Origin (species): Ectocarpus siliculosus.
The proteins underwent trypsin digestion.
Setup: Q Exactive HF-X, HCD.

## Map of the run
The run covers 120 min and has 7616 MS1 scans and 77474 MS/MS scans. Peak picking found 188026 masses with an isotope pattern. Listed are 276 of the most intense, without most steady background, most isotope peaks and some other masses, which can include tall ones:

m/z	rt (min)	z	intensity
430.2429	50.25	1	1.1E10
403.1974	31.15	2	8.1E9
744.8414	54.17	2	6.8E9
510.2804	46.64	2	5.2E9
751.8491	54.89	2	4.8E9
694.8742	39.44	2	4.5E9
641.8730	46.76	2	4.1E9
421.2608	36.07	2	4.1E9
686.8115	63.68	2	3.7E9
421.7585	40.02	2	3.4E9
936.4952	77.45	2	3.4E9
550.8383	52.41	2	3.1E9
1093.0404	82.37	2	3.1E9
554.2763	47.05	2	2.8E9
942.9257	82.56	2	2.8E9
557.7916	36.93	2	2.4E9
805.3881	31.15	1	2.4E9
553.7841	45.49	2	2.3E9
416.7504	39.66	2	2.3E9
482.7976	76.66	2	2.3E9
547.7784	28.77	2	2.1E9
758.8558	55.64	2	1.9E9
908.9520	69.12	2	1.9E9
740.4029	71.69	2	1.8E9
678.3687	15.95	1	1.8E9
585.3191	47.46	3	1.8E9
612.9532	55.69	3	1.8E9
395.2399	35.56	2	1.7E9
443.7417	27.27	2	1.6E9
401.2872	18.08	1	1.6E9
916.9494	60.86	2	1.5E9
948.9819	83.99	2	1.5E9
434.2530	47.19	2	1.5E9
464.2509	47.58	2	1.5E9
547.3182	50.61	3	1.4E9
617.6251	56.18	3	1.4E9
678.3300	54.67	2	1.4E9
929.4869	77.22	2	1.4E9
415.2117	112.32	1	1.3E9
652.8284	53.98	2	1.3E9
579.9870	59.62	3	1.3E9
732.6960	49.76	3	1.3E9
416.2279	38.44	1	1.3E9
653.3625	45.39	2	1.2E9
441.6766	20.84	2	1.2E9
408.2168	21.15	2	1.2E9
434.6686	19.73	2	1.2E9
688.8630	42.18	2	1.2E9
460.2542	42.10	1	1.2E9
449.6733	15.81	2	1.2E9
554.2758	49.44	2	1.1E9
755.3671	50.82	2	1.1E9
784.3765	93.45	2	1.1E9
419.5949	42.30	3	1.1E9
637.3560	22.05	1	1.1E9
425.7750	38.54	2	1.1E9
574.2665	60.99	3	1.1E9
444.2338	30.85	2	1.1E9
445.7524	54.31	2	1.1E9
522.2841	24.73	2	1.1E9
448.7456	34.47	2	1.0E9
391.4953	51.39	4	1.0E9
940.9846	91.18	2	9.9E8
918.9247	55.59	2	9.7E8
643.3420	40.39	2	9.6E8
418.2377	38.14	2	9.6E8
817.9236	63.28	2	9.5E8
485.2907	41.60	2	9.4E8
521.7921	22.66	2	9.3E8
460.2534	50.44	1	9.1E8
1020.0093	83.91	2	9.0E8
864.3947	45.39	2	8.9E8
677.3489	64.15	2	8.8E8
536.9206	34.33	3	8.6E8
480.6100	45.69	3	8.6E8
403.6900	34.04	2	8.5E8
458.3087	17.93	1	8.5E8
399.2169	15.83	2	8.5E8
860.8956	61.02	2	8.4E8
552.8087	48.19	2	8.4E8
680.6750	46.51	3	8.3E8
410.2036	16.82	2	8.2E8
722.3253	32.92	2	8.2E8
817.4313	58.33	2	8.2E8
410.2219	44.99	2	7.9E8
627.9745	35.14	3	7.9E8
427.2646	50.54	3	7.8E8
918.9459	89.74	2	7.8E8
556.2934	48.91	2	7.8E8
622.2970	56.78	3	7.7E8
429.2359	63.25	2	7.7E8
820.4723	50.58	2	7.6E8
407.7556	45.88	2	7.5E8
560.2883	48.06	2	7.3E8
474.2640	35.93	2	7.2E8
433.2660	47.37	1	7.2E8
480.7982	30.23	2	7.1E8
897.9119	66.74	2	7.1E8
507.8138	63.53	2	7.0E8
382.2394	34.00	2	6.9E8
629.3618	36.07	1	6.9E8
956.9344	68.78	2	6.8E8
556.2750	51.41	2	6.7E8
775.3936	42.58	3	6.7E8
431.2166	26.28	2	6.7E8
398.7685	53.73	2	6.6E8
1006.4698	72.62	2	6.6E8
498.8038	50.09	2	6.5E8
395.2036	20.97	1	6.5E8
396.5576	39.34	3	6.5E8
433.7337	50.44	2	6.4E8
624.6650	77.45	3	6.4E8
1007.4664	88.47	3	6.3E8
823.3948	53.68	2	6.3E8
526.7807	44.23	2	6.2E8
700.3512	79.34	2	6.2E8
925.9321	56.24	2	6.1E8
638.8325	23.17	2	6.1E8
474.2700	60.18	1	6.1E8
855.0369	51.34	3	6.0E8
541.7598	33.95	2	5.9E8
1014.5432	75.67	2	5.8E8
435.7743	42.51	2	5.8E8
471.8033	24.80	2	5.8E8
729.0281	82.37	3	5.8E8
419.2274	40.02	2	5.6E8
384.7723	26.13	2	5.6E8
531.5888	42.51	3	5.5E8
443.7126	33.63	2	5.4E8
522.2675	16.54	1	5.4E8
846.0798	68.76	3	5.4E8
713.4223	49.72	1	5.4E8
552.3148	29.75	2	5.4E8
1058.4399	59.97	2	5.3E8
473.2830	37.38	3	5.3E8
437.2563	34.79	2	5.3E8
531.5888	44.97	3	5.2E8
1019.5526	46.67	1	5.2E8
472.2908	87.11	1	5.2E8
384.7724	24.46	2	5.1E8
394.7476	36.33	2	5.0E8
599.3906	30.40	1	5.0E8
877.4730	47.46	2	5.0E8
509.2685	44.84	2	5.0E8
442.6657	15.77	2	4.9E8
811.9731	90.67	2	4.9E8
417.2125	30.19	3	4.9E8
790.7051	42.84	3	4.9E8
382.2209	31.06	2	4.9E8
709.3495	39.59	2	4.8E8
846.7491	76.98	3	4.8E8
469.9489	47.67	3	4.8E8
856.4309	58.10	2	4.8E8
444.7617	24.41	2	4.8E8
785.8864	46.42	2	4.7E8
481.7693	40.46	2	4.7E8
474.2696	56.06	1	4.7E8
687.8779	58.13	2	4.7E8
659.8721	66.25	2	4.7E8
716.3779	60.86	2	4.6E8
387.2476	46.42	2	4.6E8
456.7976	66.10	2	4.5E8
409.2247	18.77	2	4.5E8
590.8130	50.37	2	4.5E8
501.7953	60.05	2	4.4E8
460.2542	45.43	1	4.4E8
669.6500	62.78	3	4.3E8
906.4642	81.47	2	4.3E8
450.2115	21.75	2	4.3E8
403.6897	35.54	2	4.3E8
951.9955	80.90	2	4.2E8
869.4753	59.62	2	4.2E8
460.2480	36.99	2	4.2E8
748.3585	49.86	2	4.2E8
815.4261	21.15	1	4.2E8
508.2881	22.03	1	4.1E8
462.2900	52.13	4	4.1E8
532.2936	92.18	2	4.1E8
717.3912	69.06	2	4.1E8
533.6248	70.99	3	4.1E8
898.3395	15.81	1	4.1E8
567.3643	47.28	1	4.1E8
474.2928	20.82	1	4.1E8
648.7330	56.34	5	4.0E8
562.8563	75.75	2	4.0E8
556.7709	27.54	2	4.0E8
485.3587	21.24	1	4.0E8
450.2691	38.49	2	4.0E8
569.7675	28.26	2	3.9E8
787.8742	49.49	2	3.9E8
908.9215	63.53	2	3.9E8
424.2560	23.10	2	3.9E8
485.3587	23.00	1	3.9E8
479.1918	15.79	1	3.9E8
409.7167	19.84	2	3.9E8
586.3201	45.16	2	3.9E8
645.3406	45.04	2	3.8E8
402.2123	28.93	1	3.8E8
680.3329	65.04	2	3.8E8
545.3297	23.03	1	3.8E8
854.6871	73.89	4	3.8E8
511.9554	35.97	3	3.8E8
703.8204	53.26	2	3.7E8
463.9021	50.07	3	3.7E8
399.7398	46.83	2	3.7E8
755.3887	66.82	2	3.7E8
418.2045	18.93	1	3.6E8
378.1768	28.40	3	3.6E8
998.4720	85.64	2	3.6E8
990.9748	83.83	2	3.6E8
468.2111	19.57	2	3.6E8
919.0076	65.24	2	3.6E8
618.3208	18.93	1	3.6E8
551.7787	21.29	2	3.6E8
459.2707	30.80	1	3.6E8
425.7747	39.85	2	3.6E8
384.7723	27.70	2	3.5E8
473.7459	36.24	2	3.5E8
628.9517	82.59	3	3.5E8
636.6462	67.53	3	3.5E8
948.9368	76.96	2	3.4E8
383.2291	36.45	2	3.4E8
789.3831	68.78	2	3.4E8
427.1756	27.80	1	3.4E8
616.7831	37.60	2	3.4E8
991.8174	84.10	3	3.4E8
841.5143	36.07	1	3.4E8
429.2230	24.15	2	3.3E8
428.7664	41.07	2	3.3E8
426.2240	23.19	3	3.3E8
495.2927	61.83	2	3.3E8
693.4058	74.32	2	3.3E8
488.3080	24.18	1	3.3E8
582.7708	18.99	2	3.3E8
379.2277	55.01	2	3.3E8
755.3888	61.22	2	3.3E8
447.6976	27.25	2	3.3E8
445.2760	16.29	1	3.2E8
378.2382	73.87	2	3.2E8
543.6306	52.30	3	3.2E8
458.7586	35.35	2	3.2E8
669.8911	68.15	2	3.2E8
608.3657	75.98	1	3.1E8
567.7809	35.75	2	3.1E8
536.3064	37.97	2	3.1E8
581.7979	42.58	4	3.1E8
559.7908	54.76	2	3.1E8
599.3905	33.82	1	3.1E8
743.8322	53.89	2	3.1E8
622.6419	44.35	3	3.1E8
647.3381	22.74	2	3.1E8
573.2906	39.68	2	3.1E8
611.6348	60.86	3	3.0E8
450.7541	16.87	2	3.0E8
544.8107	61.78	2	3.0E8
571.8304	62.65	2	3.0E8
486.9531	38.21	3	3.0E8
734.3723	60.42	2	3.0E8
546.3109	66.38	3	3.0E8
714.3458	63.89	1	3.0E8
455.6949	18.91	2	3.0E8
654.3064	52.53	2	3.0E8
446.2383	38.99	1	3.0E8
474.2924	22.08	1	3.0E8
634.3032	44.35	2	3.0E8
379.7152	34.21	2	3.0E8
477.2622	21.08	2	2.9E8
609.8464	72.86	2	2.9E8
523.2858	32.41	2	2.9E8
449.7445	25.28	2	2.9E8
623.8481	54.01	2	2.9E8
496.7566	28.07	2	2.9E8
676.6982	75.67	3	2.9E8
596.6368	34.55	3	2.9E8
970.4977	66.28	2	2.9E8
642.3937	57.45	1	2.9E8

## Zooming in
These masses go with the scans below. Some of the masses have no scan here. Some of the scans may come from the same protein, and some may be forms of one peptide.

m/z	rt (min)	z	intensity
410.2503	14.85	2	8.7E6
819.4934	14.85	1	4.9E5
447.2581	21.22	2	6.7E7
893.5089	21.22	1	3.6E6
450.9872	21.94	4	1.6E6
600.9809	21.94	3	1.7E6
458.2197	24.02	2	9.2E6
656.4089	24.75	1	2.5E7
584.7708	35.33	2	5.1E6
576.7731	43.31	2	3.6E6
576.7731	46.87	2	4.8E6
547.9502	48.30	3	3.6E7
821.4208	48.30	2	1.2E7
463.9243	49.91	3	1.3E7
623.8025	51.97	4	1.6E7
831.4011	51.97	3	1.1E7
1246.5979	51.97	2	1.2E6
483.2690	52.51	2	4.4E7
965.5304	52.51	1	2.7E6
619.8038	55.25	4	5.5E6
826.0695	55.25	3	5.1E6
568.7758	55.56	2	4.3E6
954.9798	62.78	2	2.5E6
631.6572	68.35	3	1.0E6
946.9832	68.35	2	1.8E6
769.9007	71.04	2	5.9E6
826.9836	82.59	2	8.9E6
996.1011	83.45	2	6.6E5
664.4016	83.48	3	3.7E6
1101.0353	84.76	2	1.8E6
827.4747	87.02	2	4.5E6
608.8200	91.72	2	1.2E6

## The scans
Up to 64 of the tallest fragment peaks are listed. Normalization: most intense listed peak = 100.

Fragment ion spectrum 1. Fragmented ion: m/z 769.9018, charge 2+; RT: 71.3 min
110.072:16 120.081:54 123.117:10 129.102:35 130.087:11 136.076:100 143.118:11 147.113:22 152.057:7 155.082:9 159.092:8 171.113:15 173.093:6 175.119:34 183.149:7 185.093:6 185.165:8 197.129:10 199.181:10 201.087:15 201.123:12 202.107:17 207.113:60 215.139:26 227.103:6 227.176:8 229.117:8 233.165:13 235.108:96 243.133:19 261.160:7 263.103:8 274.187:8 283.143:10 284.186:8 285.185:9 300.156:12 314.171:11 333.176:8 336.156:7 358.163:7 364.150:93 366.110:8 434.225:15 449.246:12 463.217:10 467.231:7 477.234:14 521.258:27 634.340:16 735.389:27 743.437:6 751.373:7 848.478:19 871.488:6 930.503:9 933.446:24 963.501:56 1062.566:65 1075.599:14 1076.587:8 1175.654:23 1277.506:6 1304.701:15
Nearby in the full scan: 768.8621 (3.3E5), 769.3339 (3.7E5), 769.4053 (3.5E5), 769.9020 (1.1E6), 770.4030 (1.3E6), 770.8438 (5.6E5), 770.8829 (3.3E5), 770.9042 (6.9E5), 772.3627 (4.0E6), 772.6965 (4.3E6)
Peak labels: 129.102 y1-H2O, 130.087 y1-NH3, 136.076 imm Y, 147.113 y1, 173.093 internal-AE-CO, 197.129 internal-LT-H2O, 201.087 internal-AE, 201.123 internal-LS, 207.113 a2, 215.139 internal-LT, 229.117 internal-DL, 235.108 b2, 243.133 internal-EI, 314.171 internal-AEI, 333.176 y3, 336.156 a3, 364.150 b3, 434.225 y4, 477.234 b4, 521.258 y5, 634.340 y6, 735.389 y7, 848.478 y8, 963.501 y9, 1062.566 y10, 1175.654 y11, 1304.701 y12
Candidate: YAEIVDLTLSTGEK
Chance of being right: 99%
Protein: Vacuolar proton pump subunit B (Esi_0111_0009, D8LCT6)

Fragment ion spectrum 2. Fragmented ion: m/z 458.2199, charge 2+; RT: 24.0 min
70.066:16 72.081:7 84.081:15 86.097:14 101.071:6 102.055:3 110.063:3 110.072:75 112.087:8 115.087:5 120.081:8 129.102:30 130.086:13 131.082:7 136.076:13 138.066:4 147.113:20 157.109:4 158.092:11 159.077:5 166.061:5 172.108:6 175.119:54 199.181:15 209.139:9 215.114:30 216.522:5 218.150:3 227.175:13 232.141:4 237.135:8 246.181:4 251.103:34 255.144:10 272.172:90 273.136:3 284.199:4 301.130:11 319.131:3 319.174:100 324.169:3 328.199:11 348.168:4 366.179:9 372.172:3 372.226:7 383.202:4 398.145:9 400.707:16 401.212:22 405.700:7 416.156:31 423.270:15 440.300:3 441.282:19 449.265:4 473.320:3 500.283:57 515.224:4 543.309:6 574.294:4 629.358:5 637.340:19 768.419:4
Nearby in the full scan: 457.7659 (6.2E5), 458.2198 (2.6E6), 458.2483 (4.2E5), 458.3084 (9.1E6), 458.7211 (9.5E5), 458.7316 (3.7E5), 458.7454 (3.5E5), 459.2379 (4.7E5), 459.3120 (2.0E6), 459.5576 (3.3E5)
Peak labels: 70.066 imm P, 72.081 imm V, 102.055 imm E, 110.072 imm H, 112.087 imm R-NH3, 136.076 imm Y, 157.109 y1-H2O, 158.092 y1-NH3, 175.119 y1, 209.139 internal-HV-CO, 237.135 internal-HV, 251.103 a2, 255.144 y2-NH3, 272.172 y2, 273.136 internal-YH-CO, 301.130 internal-YH, 319.174 y5++, 348.168 internal-HVE-H2O, 366.179 internal-HVE, 383.202 y3-H2O, 398.145 b3-H2O, 400.707 y6++, 401.212 y3, 416.156 b3, 500.283 y4, 515.224 b4, 637.340 y5
Candidate: DYHVEPR
Chance of being right: 99%
Protein: Vacuolar proton pump subunit B (Esi_0111_0009, D8LCT6)

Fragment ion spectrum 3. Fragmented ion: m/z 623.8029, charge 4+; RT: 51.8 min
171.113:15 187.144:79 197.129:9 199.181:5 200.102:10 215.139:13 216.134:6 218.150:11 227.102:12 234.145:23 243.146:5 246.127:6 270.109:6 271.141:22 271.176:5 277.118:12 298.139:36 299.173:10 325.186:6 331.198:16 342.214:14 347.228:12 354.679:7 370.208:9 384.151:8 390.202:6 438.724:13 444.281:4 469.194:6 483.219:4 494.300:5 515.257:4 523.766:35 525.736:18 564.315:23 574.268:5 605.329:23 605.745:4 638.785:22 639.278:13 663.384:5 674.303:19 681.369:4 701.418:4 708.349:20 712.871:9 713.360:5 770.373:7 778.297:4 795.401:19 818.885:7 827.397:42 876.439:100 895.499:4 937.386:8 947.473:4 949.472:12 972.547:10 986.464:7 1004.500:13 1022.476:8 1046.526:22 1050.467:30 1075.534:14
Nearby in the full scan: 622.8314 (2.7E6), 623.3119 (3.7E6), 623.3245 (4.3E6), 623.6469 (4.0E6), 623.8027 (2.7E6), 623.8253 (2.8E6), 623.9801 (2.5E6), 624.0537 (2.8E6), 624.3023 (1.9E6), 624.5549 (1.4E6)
Peak labels: 270.109 internal-PGD, 271.141 internal-NVG, 298.139 b3-H2O, 325.186 internal-AVPG, 342.214 y3-H2O, 384.151 internal-PGDN, 469.194 b8++, 483.219 internal-PGDNV, 515.257 y10-NH3++, 523.766 y10++, 525.736 b9++, 564.315 y5, 574.268 b10++, 638.785 b11++, 663.384 y6, 674.303 b12++, 713.360 y14-NH3++, 937.386 b8, 949.472 y9, 986.464 b9-CH4SO, 1022.476 a9, 1046.526 y10, 1050.467 b9
Candidate: SVEM[+15.9949]HHEALPEAVPGDNVGFNVK
Chance of being right: 90%
Protein: Elongation factor 1-alpha (EEF1A2, D7FZS6)
Probable co-eluting peptide: AVAGAPAPSFAMR (2+), giving 171.113 b2, 299.173 b4, 370.208 b5, 708.349 y6, 876.439 y8, 947.473 y9, 1004.500 y10, 1075.534 y11

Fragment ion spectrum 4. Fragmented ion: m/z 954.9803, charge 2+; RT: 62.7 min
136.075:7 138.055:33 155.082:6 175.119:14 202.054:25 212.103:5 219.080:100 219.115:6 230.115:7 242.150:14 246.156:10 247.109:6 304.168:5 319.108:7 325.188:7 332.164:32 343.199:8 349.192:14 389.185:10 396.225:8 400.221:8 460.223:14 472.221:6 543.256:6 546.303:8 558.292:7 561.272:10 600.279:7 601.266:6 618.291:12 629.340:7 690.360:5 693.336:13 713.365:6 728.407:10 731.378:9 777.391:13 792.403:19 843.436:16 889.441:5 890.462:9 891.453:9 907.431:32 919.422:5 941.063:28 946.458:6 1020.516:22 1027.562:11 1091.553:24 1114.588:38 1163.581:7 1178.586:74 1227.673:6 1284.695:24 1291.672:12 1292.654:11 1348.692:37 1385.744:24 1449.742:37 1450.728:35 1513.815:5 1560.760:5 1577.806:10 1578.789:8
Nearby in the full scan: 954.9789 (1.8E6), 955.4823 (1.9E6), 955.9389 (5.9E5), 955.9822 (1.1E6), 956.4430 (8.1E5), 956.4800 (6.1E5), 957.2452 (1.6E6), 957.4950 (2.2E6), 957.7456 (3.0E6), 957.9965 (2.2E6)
Peak labels: 155.082 b2-CH4SO, 175.119 y1, 212.103 internal-QT-H2O, 219.080 b2, 219.115 internal-VM[+15.9949]-CO, 230.115 internal-QT, 242.150 internal-IQ, 246.156 y2, 247.109 internal-VM[+15.9949], 304.168 a3, 325.188 internal-IQT-H2O, 332.164 b3, 343.199 internal-IQT, 389.185 internal-M[+15.9949]IQ, 396.225 b4-CH4SO, 400.221 internal-IQTG, 460.223 b4, 543.256 b5-H2O, 546.303 y5, 561.272 b5, 600.279 b6-H2O, 601.266 b6-NH3, 618.291 b6, 629.340 y6-CH4SO, 693.336 y6, 713.365 b7-H2O, 728.407 y7-CH4SO, 731.378 b7, 792.403 y7, 843.436 y8-CH4SO, 889.441 b9, 907.431 y8, 1020.516 y9, 1027.562 y10-CH4SO, 1091.553 y10, 1114.588 y11-CH4SO, 1178.586 y11, 1227.673 y12-CH4SO, 1284.695 y13-CH4SO, 1291.672 y12, 1348.692 y13, 1385.744 y14-CH4SO, 1449.742 y14, 1560.760 y15-NH3, 1577.806 y15
Candidate: AM[+15.9949]IQTGISAIDVM[+15.9949]NSVAR
Chance of being right: 99%
Protein: Vacuolar proton pump subunit B (Esi_0111_0009, D8LCT6)

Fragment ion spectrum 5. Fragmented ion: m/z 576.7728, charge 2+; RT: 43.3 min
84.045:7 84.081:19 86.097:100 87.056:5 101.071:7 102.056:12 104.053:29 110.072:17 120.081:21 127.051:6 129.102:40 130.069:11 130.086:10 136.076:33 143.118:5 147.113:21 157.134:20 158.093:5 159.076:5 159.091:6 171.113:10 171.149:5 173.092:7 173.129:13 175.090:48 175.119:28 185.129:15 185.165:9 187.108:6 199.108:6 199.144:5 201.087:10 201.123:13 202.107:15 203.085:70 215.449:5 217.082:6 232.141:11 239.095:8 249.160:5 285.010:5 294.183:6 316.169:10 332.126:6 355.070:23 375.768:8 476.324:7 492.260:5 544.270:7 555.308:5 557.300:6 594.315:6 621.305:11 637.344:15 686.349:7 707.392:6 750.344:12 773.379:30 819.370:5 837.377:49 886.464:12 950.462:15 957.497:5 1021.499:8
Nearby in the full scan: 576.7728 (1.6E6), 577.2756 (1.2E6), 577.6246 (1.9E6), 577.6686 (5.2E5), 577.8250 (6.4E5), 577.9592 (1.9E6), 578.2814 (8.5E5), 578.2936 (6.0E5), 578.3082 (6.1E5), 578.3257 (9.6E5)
Peak labels: 84.045 imm E-H2O, 86.097 imm L/I, 102.056 imm E, 104.053 imm M, 143.118 internal-LG-CO, 157.134 internal-AI-CO, 158.093 y1-NH3, 171.113 internal-LG, 173.129 internal-IS-CO, 175.090 a2, 175.119 y1, 185.129 internal-AI, 201.123 internal-IS, 203.085 b2, 217.082 internal-SE, 232.141 y2, 316.169 b3, 492.260 y4, 621.305 y5, 686.349 y6-CH4SO, 750.344 y6, 773.379 y7-CH4SO, 819.370 y7-H2O, 837.377 y7, 886.464 y8-CH4SO, 950.462 y8, 957.497 y9-CH4SO, 1021.499 y9
Candidate: MAISEEM[+15.9949]LGR
Chance of being right: 99%
Protein: Vacuolar proton pump subunit B (Esi_0111_0009, D8LCT6)

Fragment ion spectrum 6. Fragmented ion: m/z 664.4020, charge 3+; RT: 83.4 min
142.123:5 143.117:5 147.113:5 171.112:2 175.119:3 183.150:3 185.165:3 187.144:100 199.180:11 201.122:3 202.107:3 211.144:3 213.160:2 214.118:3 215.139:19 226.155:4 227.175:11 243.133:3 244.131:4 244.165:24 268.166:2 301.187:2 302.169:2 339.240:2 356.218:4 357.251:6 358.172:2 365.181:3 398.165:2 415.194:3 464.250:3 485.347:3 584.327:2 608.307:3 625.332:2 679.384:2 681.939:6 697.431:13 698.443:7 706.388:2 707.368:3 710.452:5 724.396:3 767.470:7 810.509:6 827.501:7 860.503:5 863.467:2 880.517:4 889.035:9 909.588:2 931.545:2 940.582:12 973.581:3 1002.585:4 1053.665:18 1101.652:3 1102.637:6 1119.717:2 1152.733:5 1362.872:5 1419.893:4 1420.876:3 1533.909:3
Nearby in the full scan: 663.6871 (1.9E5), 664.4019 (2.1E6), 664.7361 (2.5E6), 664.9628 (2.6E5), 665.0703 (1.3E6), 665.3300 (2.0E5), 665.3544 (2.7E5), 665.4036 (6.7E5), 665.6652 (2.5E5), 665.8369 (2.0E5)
Peak labels: 147.113 y1, 183.150 internal-PL-CO, 185.165 internal-LV-CO, 187.144 a2, 199.180 internal-IL-CO, 201.122 internal-IS, 211.144 internal-PL, 213.160 internal-LV, 214.118 internal-VN, 215.139 b2, 226.155 y2-H2O, 227.175 internal-IL, 243.133 internal-LE, 244.131 internal-SGV, 244.165 y2, 268.166 internal-GPL, 302.169 b3, 339.240 y3-H2O, 356.218 internal-ILE, 357.251 y3, 358.172 internal-SGVN, 485.347 y4, 681.939 y12++, 710.452 y13++, 767.470 y14++, 827.501 y7, 880.517 y17-NH3++, 889.035 y17++, 940.582 y8, 1053.665 y9, 1152.733 y10, 1362.872 y12, 1419.893 y13
Candidate: TISGVNGPLVILENVKLPK
Chance of being right: 99%
Protein: Vacuolar proton pump subunit B (Esi_0111_0009, D8LCT6)

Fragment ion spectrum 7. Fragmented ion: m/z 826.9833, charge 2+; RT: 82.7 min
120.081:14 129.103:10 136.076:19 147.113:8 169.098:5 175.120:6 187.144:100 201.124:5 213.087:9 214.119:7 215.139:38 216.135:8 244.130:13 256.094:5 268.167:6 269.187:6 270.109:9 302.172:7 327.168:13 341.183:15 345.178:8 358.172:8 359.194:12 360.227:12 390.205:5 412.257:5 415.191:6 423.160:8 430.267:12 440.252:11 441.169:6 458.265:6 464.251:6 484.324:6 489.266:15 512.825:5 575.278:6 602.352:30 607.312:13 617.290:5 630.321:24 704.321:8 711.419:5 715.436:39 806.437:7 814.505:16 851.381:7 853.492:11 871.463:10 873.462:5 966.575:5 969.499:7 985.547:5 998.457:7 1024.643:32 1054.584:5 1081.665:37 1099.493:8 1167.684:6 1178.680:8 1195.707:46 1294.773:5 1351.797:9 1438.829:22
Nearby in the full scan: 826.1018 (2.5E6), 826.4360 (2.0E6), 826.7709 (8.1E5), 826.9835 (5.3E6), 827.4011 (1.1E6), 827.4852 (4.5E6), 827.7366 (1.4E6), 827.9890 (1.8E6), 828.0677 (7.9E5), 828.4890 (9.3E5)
Relative to scan 6, this peptide measures about 338.23 Da lighter. Shared peaks include that scan's b2, b3 and y1. Shifted by that mass: that scan's y7 to 489.266 (y4 here), y8 to 602.352 (y5 here), y9 to 715.436 (y6 here), y10 to 814.505 (y7 here), y12 to 1024.643 (y9 here).
Peak labels: 129.103 y1-H2O, 147.113 y1, 187.144 a2, 201.124 internal-IS, 214.119 internal-VN, 215.139 b2, 244.130 internal-SGV, 268.167 internal-GPL, 302.172 b3, 341.183 b4-H2O, 358.172 internal-SGVN, 359.194 b4, 360.227 y3, 430.267 a5, 440.252 b5-H2O, 458.265 b5, 489.266 y4, 512.825 y9++, 602.352 y5, 715.436 y6, 814.505 y7, 1024.643 y9, 1081.665 y10, 1178.680 y11-NH3, 1195.707 y11, 1294.773 y12, 1351.797 y13, 1438.829 y14
Candidate: TISGVNGPLVILENVK
Chance of being right: 99%
Protein: Vacuolar proton pump subunit B (Esi_0111_0009, D8LCT6)

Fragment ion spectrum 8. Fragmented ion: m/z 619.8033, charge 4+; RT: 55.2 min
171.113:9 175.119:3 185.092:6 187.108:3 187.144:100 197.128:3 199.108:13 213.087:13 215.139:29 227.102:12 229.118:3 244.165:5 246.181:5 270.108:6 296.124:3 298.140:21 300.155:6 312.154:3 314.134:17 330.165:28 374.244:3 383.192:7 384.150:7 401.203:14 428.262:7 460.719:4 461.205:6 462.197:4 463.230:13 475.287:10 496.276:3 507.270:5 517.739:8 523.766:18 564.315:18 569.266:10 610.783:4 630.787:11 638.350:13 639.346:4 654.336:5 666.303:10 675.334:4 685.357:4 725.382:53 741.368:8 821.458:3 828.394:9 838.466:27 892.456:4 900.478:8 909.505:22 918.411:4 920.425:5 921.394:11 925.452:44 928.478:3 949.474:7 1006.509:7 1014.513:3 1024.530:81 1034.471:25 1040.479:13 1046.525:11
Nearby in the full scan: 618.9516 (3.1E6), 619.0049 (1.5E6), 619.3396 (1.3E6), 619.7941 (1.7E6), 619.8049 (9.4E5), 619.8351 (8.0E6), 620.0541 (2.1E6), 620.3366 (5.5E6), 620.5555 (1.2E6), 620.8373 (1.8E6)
Compared with scan 3, this peptide measures about 16.00 Da lighter. Recurring here: that scan's y5, y9, y10 and y10++. Moved by the same mass, divided by the ion's charge: that scan's b8 to 921.394, b9 to 1034.471, b9++ to 517.739, b11++ to 630.787, b12++ to 666.303.
Peak labels: 187.108 b2, 246.181 y2, 298.140 b3-H2O, 517.739 b9++, 523.766 y10++, 564.315 y5, 630.787 b11++, 666.303 b12++, 892.456 y8, 921.394 b8, 949.474 y9, 1006.509 y19-H2O++, 1034.471 b9, 1046.525 y10
Candidate: SVEMHHEALPEAVPGDNVGFNVK
Chance of being right: 90%
Protein: Elongation factor 1-alpha (EEF1A2, D7FZS6)
Probable co-eluting peptide: TPDPSSFAFNR (2+), giving 175.119 y1, 199.108 b2, 314.134 b3, 507.270 y4, 654.336 y5, 741.368 y6, 828.394 y7, 925.452 y8, 1040.479 y9

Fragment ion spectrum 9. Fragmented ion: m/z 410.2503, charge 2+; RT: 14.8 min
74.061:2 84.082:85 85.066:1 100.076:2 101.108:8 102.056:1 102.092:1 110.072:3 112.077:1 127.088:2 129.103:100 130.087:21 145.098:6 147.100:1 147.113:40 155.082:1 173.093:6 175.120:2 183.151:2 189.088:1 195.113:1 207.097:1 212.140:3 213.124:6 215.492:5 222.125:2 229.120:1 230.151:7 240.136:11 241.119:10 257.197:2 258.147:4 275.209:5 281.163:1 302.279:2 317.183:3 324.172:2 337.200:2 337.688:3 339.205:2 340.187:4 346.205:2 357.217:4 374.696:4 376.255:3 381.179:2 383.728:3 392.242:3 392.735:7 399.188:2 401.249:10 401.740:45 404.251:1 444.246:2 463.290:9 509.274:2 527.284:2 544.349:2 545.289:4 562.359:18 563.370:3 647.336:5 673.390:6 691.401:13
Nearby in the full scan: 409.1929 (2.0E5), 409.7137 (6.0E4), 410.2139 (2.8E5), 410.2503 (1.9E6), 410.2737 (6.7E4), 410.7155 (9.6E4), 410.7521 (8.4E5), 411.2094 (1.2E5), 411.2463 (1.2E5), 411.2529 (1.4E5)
Peak labels: 74.061 imm T, 84.082 imm K-NH3, 101.108 a1, 102.056 imm E, 129.103 y1-H2O, 130.087 y1-NH3, 147.113 y1, 189.088 internal-ST, 229.120 internal-EV, 230.151 a2, 240.136 b2-H2O, 241.119 b2-NH3, 257.197 y2-H2O, 258.147 b2, 275.209 y2, 317.183 internal-STK, 337.200 b6++, 337.688 y6-NH3++, 339.205 b3-H2O, 340.187 b3-NH3, 346.205 y6++, 357.217 b3, 376.255 y3, 401.249 prec-H2O++, 401.740 prec-NH3++, 444.246 b4, 463.290 y4, 527.284 b5-H2O, 544.349 y5-H2O, 562.359 y5, 673.390 b6, 691.401 y6
Candidate: KEVSTKK
Chance of being right: 99%
Protein: Elongation factor 1-alpha (EEF1A2, D7FZS6)

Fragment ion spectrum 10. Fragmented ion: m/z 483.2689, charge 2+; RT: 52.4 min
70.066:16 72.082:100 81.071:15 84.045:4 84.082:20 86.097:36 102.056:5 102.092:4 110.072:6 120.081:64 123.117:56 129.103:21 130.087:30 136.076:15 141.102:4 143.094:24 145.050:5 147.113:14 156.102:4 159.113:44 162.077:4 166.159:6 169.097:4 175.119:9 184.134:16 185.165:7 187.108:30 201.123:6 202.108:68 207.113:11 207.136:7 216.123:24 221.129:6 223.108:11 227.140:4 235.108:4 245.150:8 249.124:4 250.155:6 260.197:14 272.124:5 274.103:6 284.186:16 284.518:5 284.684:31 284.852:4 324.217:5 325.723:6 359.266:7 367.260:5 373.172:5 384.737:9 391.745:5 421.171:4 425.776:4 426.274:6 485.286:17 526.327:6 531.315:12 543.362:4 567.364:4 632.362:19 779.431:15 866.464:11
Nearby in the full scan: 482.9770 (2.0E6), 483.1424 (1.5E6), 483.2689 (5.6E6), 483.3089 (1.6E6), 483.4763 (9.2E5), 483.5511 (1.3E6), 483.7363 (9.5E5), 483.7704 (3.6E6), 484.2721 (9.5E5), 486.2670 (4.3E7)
Peak labels: 72.082 imm V, 84.082 imm K-NH3, 86.097 imm L/I, 120.081 imm F, 129.103 y1-H2O, 130.087 y1-NH3, 147.113 y1, 159.113 a2, 169.097 b2-H2O, 187.108 b2, 207.113 internal-SF-CO, 221.129 internal-FT-CO, 235.108 internal-SF, 249.124 internal-FT, 260.197 y2, 272.124 internal-GDV, 274.103 internal-TGD, 359.266 y3, 373.172 internal-TGDV, 421.171 internal-FTGD, 531.315 y5, 632.362 y6, 779.431 y7, 866.464 y8
Candidate: VSFTGDVLK
Chance of being right: 99%
Protein: Vacuolar proton pump subunit B (Esi_0111_0009, D8LCT6)

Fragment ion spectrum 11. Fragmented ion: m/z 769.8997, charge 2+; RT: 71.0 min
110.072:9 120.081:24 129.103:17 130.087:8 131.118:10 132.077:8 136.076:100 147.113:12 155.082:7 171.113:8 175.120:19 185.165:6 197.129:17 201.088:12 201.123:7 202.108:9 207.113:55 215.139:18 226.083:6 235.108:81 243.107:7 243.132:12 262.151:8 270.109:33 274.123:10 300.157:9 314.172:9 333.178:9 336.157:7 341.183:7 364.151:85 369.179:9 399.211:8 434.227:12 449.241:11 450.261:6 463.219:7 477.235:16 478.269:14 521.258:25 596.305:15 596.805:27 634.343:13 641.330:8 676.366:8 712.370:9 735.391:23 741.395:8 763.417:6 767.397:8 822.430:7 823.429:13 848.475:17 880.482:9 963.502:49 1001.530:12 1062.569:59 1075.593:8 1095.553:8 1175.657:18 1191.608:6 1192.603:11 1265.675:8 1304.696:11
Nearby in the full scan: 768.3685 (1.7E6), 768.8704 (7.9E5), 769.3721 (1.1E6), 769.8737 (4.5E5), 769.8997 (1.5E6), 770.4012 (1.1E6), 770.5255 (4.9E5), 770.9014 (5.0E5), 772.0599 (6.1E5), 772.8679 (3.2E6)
Same precursor as scan 1 and at about the same time. The peaks in common include that scan's y5, y6, y7, y8, y9, y10, y11 and y12.
Peak labels: 129.103 y1-H2O, 130.087 y1-NH3, 136.076 imm Y, 147.113 y1, 197.129 internal-LT-H2O, 201.088 internal-AE, 201.123 internal-LS, 207.113 a2, 215.139 internal-LT, 235.108 b2, 243.132 internal-EI, 314.172 internal-AEI, 333.178 y3, 336.157 a3, 364.151 b3, 434.227 y4, 449.241 a4, 477.235 b4, 521.258 y5, 634.343 y6, 735.391 y7, 848.475 y8, 963.502 y9, 1062.569 y10, 1175.657 y11, 1304.696 y12
Candidate: YAEIVDLTLSTGEK
Chance of being right: 99%
Protein: Vacuolar proton pump subunit B (Esi_0111_0009, D8LCT6)

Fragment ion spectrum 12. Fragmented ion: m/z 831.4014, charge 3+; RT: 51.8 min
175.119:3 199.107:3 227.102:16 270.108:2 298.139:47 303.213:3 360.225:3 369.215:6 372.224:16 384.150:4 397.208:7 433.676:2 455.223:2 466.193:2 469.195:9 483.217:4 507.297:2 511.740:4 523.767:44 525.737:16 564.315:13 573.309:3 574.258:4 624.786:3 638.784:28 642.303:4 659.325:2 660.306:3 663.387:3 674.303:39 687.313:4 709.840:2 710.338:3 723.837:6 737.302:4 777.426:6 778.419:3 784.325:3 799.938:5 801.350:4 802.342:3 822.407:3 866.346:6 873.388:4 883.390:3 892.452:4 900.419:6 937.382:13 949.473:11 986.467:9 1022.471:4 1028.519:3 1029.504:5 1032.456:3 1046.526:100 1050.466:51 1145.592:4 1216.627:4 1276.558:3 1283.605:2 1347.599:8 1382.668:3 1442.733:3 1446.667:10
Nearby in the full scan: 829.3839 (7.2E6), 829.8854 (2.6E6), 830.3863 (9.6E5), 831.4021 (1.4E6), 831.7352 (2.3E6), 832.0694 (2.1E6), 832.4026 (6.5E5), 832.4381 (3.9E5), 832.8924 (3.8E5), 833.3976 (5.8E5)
Same neutral mass as scan 3, at another charge and at about the same time. Shared peaks include that scan's b10++, b11++, b12++, y5, y6, y9, y10 and y10++.
Peak labels: 199.107 internal-PE-CO, 227.102 internal-PE, 270.108 internal-PGD, 298.139 b3-H2O, 360.225 y3, 384.150 internal-PGDN, 397.208 internal-PEAV, 433.676 b7++, 469.195 b8++, 483.217 internal-PGDNV, 507.297 y4, 523.767 y10++, 525.737 b9++, 564.315 y5, 574.258 b10++, 638.784 b11++, 663.387 y6, 674.303 b12++, 723.837 b13++, 737.302 b6, 777.426 y7, 802.342 b7-CH4SO, 866.346 b7, 873.388 b8-CH4SO, 892.452 y8, 937.382 b8, 949.473 y9, 986.467 b9-CH4SO, 1022.471 a9, 1028.519 y10-H2O, 1029.504 y10-NH3, 1032.456 b9-H2O, 1046.526 y10, 1050.466 b9, 1145.592 y11, 1216.627 y12, 1276.558 b11, 1283.605 b12-CH4SO, 1347.599 b12, 1382.668 b13-CH4SO, 1442.733 y14, 1446.667 b13
Candidate: SVEM[+15.9949]HHEALPEAVPGDNVGFNVK
Chance of being right: 99%
Protein: Elongation factor 1-alpha (EEF1A2, D7FZS6)

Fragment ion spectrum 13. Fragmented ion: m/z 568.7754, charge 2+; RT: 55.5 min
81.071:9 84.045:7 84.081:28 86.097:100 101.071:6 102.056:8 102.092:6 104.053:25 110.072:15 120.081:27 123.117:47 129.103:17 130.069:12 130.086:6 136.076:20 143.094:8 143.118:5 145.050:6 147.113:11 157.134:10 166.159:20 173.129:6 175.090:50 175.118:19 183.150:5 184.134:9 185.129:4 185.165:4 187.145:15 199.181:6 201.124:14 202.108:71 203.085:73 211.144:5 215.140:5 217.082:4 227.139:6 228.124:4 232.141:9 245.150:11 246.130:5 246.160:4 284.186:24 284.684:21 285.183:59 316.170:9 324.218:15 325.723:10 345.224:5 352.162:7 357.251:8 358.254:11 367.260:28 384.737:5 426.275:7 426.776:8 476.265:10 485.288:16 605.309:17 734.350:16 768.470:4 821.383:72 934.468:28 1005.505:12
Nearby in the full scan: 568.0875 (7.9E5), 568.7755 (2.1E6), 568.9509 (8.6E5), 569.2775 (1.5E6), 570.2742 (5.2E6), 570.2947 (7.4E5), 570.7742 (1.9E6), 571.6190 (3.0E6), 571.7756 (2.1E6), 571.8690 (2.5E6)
Relative to scan 5, the neutral mass is about 15.99 Da lighter. Shared peaks include scan 5's b2, b3, y1 and y2. Shifted by that mass: that scan's y4 to 476.265, y5 to 605.309, y6 to 734.350, y7 to 821.383, y8 to 934.468.
Peak labels: 84.045 imm E-H2O, 86.097 imm L/I, 102.056 imm E, 104.053 imm M, 157.134 internal-AI-CO, 173.129 internal-IS-CO, 175.090 a2, 175.118 y1, 185.129 internal-AI, 201.124 internal-IS, 203.085 b2, 217.082 internal-SE, 232.141 y2, 316.170 b3, 345.224 y3, 476.265 y4, 605.309 y5, 734.350 y6, 821.383 y7, 934.468 y8, 1005.505 y9
Candidate: MAISEEMLGR
Chance of being right: 99%
Protein: Vacuolar proton pump subunit B (Esi_0111_0009, D8LCT6)

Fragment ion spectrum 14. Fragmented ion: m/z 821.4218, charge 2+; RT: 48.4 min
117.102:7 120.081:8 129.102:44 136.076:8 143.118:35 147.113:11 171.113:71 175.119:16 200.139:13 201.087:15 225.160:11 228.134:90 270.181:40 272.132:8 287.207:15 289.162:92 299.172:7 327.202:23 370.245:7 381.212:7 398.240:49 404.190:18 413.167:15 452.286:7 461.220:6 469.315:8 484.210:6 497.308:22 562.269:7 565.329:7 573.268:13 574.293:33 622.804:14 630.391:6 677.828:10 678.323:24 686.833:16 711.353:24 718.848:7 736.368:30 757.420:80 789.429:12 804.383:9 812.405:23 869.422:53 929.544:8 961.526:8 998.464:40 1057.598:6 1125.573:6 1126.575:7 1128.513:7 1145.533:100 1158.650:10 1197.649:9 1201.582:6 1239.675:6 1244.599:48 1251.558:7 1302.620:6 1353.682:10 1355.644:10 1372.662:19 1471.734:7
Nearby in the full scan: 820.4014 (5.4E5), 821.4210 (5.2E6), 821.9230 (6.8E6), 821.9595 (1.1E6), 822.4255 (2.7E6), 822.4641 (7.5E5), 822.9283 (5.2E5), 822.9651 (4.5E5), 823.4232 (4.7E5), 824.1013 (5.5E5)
Peak labels: 120.081 imm F, 143.118 a2, 171.113 b2, 175.119 y1, 200.139 internal-VQ-CO, 228.134 internal-VQ, 270.181 b3, 272.132 y2-NH3, 289.162 y2, 327.202 internal-VVQ, 370.245 a4, 381.212 b4-NH3, 398.240 b4, 404.190 y3, 469.315 a5, 497.308 b5, 573.268 y10++, 574.293 y5, 622.804 y11++, 677.828 y12-H2O++, 678.323 y12-NH3++, 686.833 y12++, 711.353 y6, 736.368 y13++, 812.405 y7, 869.422 y8, 998.464 y9, 1125.573 b11, 1126.575 b11 13C, 1128.513 y10-NH3, 1145.533 y10, 1244.599 y11, 1353.682 b13, 1355.644 y12-NH3, 1372.662 y12, 1471.734 y13
Candidate: AVVQVFEGTHGIDNR
Chance of being right: 99%
Protein: Vacuolar proton pump subunit B (Esi_0111_0009, D8LCT6)

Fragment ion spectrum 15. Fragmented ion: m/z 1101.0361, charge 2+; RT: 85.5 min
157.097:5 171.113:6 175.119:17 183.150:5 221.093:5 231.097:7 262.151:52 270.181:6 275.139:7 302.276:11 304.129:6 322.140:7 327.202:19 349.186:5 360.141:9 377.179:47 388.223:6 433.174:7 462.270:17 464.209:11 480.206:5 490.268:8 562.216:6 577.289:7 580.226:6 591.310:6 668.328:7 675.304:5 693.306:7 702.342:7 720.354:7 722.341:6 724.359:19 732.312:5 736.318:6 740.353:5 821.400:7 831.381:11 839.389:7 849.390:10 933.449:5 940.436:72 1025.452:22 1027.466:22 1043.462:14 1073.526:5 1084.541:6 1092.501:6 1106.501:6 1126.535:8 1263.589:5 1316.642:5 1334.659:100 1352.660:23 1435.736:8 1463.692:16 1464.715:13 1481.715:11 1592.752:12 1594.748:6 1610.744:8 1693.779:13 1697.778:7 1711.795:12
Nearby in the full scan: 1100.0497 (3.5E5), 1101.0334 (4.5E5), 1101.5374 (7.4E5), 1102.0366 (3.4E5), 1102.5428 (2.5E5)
Peak labels: nothing assigned
Candidate: unknown

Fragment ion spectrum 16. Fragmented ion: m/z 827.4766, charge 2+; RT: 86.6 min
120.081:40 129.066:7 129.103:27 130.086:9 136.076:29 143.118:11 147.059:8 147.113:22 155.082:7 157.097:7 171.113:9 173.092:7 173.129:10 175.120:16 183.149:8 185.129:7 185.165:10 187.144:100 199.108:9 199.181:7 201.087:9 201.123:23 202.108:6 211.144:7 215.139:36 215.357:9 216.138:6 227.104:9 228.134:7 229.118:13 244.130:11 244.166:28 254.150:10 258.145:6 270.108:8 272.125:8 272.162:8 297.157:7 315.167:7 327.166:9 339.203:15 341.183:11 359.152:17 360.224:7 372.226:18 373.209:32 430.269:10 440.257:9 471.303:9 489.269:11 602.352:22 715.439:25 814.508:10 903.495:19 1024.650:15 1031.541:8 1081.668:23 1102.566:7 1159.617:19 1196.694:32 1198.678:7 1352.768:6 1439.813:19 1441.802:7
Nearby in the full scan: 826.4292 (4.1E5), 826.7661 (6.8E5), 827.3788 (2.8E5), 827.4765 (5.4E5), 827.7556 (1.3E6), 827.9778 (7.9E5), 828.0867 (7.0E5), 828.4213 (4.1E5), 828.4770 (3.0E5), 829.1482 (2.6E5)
Relative to scan 7, the neutral mass is about 0.99 Da heavier. Recurring here: scan 7's y1, y3, y4, y5, y6, y7, y9 and y10. Shifted by that mass: that scan's y11 to 1196.694, y13 to 1352.768, y14 to 1439.813.
Peak labels: 129.103 y1-H2O, 130.086 y1-NH3, 147.113 y1, 187.144 a2, 215.139 b2, 244.130 internal-SGV, 258.145 internal-ISG, 270.108 internal-N[+0.9840]GP, 272.125 internal-GVN[+0.9840], 341.183 b4-H2O, 360.224 y3, 440.257 b5-H2O, 489.269 y4, 602.352 y5, 715.439 y6, 814.508 y7, 1024.650 y9, 1081.668 y10, 1196.694 y11, 1352.768 y13, 1439.813 y14
Candidate: TISGVN[+0.9840]GPLVILENVK
Chance of being right: 99%
Protein: Vacuolar proton pump subunit B (Esi_0111_0009, D8LCT6)

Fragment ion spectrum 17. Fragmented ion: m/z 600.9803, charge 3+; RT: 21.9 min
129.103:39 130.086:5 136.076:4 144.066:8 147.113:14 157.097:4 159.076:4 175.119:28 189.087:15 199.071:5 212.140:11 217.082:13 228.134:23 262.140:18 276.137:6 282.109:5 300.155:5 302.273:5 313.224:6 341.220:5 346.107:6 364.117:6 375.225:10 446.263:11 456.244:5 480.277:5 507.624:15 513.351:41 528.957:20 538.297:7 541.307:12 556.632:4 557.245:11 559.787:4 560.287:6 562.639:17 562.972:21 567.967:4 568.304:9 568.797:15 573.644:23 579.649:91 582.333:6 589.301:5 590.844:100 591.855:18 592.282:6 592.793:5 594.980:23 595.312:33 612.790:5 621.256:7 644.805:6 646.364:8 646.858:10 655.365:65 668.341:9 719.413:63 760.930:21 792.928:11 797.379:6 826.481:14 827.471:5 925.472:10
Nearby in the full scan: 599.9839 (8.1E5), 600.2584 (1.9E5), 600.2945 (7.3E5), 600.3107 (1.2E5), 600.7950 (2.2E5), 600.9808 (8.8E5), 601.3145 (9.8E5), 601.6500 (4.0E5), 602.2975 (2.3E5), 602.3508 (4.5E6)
Peak labels: 175.119 y1, 189.087 a2, 199.071 b2-H2O, 217.082 b2, 276.137 internal-M[+15.9949]K, 346.107 b3-H2O, 364.117 b3, 456.244 internal-KEPT, 513.351 y4, 528.957 y13+++, 562.639 y14+++, 562.972 y14+++ 13C, 579.649 prec-CH4SO+++, 582.333 y10-NH3++, 590.844 y10++, 594.980 prec-H2O+++, 595.312 prec-H2O+++ 13C, 621.256 b5, 646.364 y11-H2O++, 646.858 y11-NH3++, 655.365 y11++, 668.341 internal-PTRPTD, 719.413 y12++, 760.930 y13-CH4SO++, 792.928 y13++, 826.481 y7
Candidate: DTM[+15.9949]KEPTRPTDKPLR
Chance of being right: 99%
Protein: Elongation factor 1-alpha (EEF1A2, D7FZS6)

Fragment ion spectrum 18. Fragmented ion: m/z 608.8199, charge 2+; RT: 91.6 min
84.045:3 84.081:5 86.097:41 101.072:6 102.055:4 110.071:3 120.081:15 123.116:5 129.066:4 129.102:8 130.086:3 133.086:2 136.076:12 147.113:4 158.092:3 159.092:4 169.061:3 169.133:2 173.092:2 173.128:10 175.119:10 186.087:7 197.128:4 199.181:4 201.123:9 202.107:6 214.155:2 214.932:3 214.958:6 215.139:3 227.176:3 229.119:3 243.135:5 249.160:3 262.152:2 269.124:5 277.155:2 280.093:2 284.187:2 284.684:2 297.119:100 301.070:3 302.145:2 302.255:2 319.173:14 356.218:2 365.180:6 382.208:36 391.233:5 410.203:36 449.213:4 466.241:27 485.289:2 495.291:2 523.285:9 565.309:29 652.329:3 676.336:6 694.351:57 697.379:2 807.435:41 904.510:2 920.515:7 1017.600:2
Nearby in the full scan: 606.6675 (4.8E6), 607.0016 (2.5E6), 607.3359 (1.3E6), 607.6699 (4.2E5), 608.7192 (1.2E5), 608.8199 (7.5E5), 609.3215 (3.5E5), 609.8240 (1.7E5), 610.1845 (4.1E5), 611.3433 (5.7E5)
Peak labels: 84.045 a1, 86.097 imm L/I, 101.072 imm Q, 102.055 imm E, 120.081 imm F, 158.092 y1-NH3, 169.061 b2, 175.119 y1, 186.087 internal-GQ, 199.181 internal-IL-CO, 201.123 internal-EV-CO, 215.139 internal-LE-CO, 227.176 internal-IL, 229.119 internal-EV, 243.135 internal-LE, 262.152 y2, 269.124 a3, 280.093 b3-NH3, 297.119 b3, 302.145 y3-NH3, 319.173 y3, 356.218 internal-ILE, 382.208 a4, 410.203 b4, 449.213 y4-NH3, 466.241 y4, 495.291 a5, 523.285 b5, 565.309 y5, 652.329 b6, 676.336 y6-H2O, 694.351 y6, 807.435 y7, 920.515 y8
Candidate: [-17.0265]-QGQILEVFGSR
Chance of being right: 99%
Protein: Vacuolar proton pump subunit B (Esi_0111_0009, D8LCT6)

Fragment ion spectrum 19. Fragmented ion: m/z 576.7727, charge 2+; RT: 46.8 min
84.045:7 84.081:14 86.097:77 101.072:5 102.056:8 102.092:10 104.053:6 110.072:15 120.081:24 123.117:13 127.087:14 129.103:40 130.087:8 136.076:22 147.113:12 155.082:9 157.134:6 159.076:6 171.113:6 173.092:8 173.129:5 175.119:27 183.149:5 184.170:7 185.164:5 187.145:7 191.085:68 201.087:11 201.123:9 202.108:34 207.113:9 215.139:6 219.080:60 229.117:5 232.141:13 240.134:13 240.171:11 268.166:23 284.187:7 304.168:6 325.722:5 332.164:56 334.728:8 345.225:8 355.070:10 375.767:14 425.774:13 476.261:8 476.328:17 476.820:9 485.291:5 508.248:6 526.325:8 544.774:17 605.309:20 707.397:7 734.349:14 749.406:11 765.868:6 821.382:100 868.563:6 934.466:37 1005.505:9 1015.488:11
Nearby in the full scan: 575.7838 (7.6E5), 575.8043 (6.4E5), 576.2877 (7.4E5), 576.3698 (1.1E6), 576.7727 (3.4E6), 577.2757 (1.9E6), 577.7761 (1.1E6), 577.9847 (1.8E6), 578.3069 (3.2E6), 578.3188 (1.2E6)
Relative to scan 13, the neutral mass is about 15.99 Da heavier. The peaks in common include scan 13's y2, y3, y4, y5, y6, y7, y8 and y9. Shifted by that mass: that scan's b2 to 219.080, b3 to 332.164.
Peak labels: 84.045 imm E-H2O, 86.097 imm L/I, 102.056 imm E, 104.053 imm M, 155.082 b2-CH4SO, 171.113 internal-LG, 173.129 internal-IS-CO, 175.119 y1, 191.085 a2, 201.123 internal-IS, 219.080 b2, 232.141 y2, 268.166 b3-CH4SO, 304.168 a3, 332.164 b3, 345.225 y3, 476.261 y4, 544.774 prec-CH4SO++, 605.309 y5, 734.349 y6, 821.382 y7, 934.466 y8, 1005.505 y9
Candidate: M[+15.9949]AISEEMLGR
Chance of being right: 99%
Protein: Vacuolar proton pump subunit B (Esi_0111_0009, D8LCT6)

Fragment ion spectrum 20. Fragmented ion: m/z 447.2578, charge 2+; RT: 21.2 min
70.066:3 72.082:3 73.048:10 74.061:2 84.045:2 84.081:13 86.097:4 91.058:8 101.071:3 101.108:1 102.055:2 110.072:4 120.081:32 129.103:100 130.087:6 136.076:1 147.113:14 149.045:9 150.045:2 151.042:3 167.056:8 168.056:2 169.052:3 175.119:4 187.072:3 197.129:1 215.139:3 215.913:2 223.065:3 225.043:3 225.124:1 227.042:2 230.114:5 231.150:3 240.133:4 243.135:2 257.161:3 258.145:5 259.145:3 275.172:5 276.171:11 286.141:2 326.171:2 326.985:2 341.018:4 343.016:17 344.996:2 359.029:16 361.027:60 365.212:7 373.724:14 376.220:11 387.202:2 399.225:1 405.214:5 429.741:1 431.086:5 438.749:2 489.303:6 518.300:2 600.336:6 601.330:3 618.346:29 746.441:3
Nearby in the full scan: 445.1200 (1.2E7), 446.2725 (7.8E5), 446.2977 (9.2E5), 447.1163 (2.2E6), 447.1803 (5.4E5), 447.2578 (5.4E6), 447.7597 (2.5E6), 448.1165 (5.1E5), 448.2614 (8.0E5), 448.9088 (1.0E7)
Peak labels: 74.061 imm T, 84.045 imm E-H2O, 84.081 imm K-NH3, 86.097 imm L/I, 101.071 imm Q, 101.108 imm K, 102.055 imm E, 120.081 imm F, 129.103 y1-H2O, 130.087 y1-NH3, 147.113 y1, 257.161 y2-H2O, 258.145 y2-NH3, 259.145 b2-NH3, 275.172 y2, 276.171 b2, 365.212 y6-NH3++, 373.724 y6++, 376.220 y3, 387.202 b3-H2O, 405.214 b3, 438.749 prec-NH3++, 489.303 y4, 518.300 b4, 600.336 y5-H2O, 601.330 b5-H2O, 618.346 y5, 746.441 y6
Candidate: FKEITQK
Chance of being right: 99%
Protein: Elongation factor 1-alpha (EEF1A2, D7FZS6)

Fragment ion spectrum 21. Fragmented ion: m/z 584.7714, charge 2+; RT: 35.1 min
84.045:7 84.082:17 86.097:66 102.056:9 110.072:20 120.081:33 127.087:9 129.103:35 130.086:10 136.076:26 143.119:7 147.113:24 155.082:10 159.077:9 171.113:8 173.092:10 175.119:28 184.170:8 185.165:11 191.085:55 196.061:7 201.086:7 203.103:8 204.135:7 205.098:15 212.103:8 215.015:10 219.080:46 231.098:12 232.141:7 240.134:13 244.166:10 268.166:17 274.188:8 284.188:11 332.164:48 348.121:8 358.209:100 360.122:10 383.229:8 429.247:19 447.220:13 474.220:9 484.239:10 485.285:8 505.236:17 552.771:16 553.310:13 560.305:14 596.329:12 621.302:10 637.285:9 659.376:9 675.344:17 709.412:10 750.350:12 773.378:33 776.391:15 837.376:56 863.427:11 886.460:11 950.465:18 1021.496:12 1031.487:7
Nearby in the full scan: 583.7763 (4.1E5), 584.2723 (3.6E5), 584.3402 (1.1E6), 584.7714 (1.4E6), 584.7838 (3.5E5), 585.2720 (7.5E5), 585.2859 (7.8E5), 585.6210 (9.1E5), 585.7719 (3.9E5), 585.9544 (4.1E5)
Relative to scan 5, the neutral mass is about 16.00 Da heavier. Recurring here: that scan's y1, y2, y5, y6, y7, y8 and y9. Moved by the same mass: scan 5's b2 to 219.080, b3 to 332.164.
Peak labels: 84.045 imm E-H2O, 86.097 imm L/I, 102.056 imm E, 155.082 b2-CH4SO, 175.119 y1, 191.085 a2, 219.080 b2, 232.141 y2, 268.166 b3-CH4SO, 332.164 b3, 484.239 b5-CH4SO, 552.771 prec-CH4SO++, 621.302 y5, 750.350 y6, 773.378 y7-CH4SO, 837.376 y7, 886.460 y8-CH4SO, 950.465 y8, 1021.496 y9
Candidate: M[+15.9949]AISEEM[+15.9949]LGR
Chance of being right: 99%
Protein: Vacuolar proton pump subunit B (Esi_0111_0009, D8LCT6)

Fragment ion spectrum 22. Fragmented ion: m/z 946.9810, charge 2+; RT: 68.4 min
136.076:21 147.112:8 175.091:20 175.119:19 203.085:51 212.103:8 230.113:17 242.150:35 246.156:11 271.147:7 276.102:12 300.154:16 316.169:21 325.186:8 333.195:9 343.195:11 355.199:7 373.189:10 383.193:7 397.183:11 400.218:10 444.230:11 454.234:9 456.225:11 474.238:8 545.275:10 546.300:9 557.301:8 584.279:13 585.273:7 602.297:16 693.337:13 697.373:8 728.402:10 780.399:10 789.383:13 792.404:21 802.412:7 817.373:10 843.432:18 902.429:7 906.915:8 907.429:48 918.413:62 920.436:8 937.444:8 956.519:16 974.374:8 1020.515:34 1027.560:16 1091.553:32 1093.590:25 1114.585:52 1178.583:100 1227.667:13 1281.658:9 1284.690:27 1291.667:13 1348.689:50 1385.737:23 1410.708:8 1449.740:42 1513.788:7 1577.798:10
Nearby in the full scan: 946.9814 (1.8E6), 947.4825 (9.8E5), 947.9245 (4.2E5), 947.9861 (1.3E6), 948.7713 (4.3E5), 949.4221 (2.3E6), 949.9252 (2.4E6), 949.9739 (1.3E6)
Relative to scan 4, the neutral mass is about 16.00 Da lighter. Shared peaks include scan 4's y8, y9, y10, y11, y12, y13, y14 and y15. Shifted by that mass: that scan's b2 to 203.085, b3 to 316.169, b4 to 444.230, b5 to 545.275, b6 to 602.297.
Peak labels: 175.091 a2, 175.119 y1, 203.085 b2, 212.103 internal-QT-H2O, 230.113 internal-QT, 242.150 internal-IQ, 246.156 y2, 300.154 internal-AID, 316.169 b3, 373.189 internal-MIQ, 400.218 internal-IQTG, 444.230 b4, 474.238 internal-MIQT, 545.275 b5, 546.300 y5, 585.273 b6-NH3, 602.297 b6, 693.337 y6, 697.373 b7-H2O, 728.402 y7-CH4SO, 780.399 y15-H2O++, 792.404 y7, 802.412 b8, 843.432 y8-CH4SO, 907.429 y8, 956.519 y9-CH4SO, 1020.515 y9, 1027.560 y10-CH4SO, 1091.553 y10, 1114.585 y11-CH4SO, 1178.583 y11, 1227.667 y12-CH4SO, 1284.690 y13-CH4SO, 1291.667 y12, 1348.689 y13, 1385.737 y14-CH4SO, 1449.740 y14, 1513.788 y15-CH4SO, 1577.798 y15
Candidate: AMIQTGISAIDVM[+15.9949]NSVAR
Chance of being right: 99%
Protein: Vacuolar proton pump subunit B (Esi_0111_0009, D8LCT6)

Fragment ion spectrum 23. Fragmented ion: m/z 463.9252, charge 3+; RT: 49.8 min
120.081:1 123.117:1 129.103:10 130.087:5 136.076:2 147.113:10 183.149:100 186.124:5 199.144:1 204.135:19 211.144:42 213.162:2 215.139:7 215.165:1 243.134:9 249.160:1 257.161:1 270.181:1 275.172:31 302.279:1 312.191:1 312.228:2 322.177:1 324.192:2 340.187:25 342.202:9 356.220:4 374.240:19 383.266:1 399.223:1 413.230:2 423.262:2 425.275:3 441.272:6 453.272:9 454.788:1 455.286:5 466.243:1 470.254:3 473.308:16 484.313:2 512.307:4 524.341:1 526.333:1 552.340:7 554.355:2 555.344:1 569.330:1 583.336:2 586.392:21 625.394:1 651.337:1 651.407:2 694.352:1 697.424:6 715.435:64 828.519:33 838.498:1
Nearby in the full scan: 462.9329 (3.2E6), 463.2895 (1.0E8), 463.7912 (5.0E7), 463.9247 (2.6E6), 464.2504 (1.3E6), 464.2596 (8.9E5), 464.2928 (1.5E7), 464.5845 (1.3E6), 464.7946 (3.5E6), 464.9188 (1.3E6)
Peak labels: 120.081 imm F, 413.230 b7++, 466.243 y4, 470.254 b4, 583.336 b5, 694.352 y6
Candidate: RQGQILEVFGSR
Chance of being right: 40%
Could also be: something unlisted 60%
Protein: Vacuolar proton pump subunit B (Esi_0111_0009, D8LCT6), if the peptide is right

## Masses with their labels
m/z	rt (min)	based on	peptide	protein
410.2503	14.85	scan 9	KEVSTKK	EEF1A2
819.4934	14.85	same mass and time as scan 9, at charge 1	KEVSTKK	EEF1A2
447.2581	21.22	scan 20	FKEITQK	EEF1A2
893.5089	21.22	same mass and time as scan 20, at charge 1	FKEITQK	EEF1A2
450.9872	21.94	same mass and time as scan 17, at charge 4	DTM[+15.9949]KEPTRPTDKPLR	EEF1A2
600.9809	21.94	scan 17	DTM[+15.9949]KEPTRPTDKPLR	EEF1A2
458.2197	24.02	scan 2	DYHVEPR	Vacuolar proton pump subunit B (D8LCT6)
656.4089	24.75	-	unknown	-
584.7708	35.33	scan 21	M[+15.9949]AISEEM[+15.9949]LGR	Vacuolar proton pump subunit B (D8LCT6)
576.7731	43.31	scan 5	MAISEEM[+15.9949]LGR	Vacuolar proton pump subunit B (D8LCT6)
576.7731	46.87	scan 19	M[+15.9949]AISEEMLGR	Vacuolar proton pump subunit B (D8LCT6)
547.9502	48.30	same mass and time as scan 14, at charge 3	AVVQVFEGTHGIDNR	Vacuolar proton pump subunit B (D8LCT6)
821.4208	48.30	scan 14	AVVQVFEGTHGIDNR	Vacuolar proton pump subunit B (D8LCT6)
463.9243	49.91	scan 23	RQGQILEVFGSR (only a guess)	Vacuolar proton pump subunit B (D8LCT6), if the peptide is right
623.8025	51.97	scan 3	SVEM[+15.9949]HHEALPEAVPGDNVGFNVK	EEF1A2
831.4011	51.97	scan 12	SVEM[+15.9949]HHEALPEAVPGDNVGFNVK	EEF1A2
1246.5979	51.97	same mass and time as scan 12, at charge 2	SVEM[+15.9949]HHEALPEAVPGDNVGFNVK	EEF1A2
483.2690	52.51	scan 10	VSFTGDVLK	Vacuolar proton pump subunit B (D8LCT6)
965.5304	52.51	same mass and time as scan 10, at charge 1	VSFTGDVLK	Vacuolar proton pump subunit B (D8LCT6)
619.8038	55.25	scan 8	SVEMHHEALPEAVPGDNVGFNVK	EEF1A2
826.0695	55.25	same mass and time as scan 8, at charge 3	SVEMHHEALPEAVPGDNVGFNVK	EEF1A2
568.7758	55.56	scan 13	MAISEEMLGR	Vacuolar proton pump subunit B (D8LCT6)
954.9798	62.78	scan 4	AM[+15.9949]IQTGISAIDVM[+15.9949]NSVAR	Vacuolar proton pump subunit B (D8LCT6)
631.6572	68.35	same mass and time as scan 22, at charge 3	AMIQTGISAIDVM[+15.9949]NSVAR	Vacuolar proton pump subunit B (D8LCT6)
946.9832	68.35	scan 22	AMIQTGISAIDVM[+15.9949]NSVAR	Vacuolar proton pump subunit B (D8LCT6)
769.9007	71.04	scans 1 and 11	YAEIVDLTLSTGEK	Vacuolar proton pump subunit B (D8LCT6)
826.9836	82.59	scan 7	TISGVNGPLVILENVK	Vacuolar proton pump subunit B (D8LCT6)
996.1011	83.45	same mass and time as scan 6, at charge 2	TISGVNGPLVILENVKLPK	Vacuolar proton pump subunit B (D8LCT6)
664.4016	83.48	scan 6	TISGVNGPLVILENVKLPK	Vacuolar proton pump subunit B (D8LCT6)
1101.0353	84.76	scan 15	unknown	-
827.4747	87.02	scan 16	TISGVN[+0.9840]GPLVILENVK	Vacuolar proton pump subunit B (D8LCT6)
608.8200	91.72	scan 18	[-17.0265]-QGQILEVFGSR	Vacuolar proton pump subunit B (D8LCT6)

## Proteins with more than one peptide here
- Scans 1, 2, 4, 5, 6, 7, 10, 11, 13, 14, 16, 18, 19, 21 and 22: 9 peptides of Vacuolar proton pump subunit B (Esi_0111_0009, D8LCT6). These scans cover residues 18-24, 29-61, 63-88, 92-110 and 148-165 of its 497 residues. Scan 23 may belong here too.
- Scans 3, 8, 9, 12, 17 and 20: 4 peptides of Elongation factor 1-alpha (EEF1A2, D7FZS6). These scans cover residues 221-235, 279-301, 360-366 and 432-438 of its 440 residues.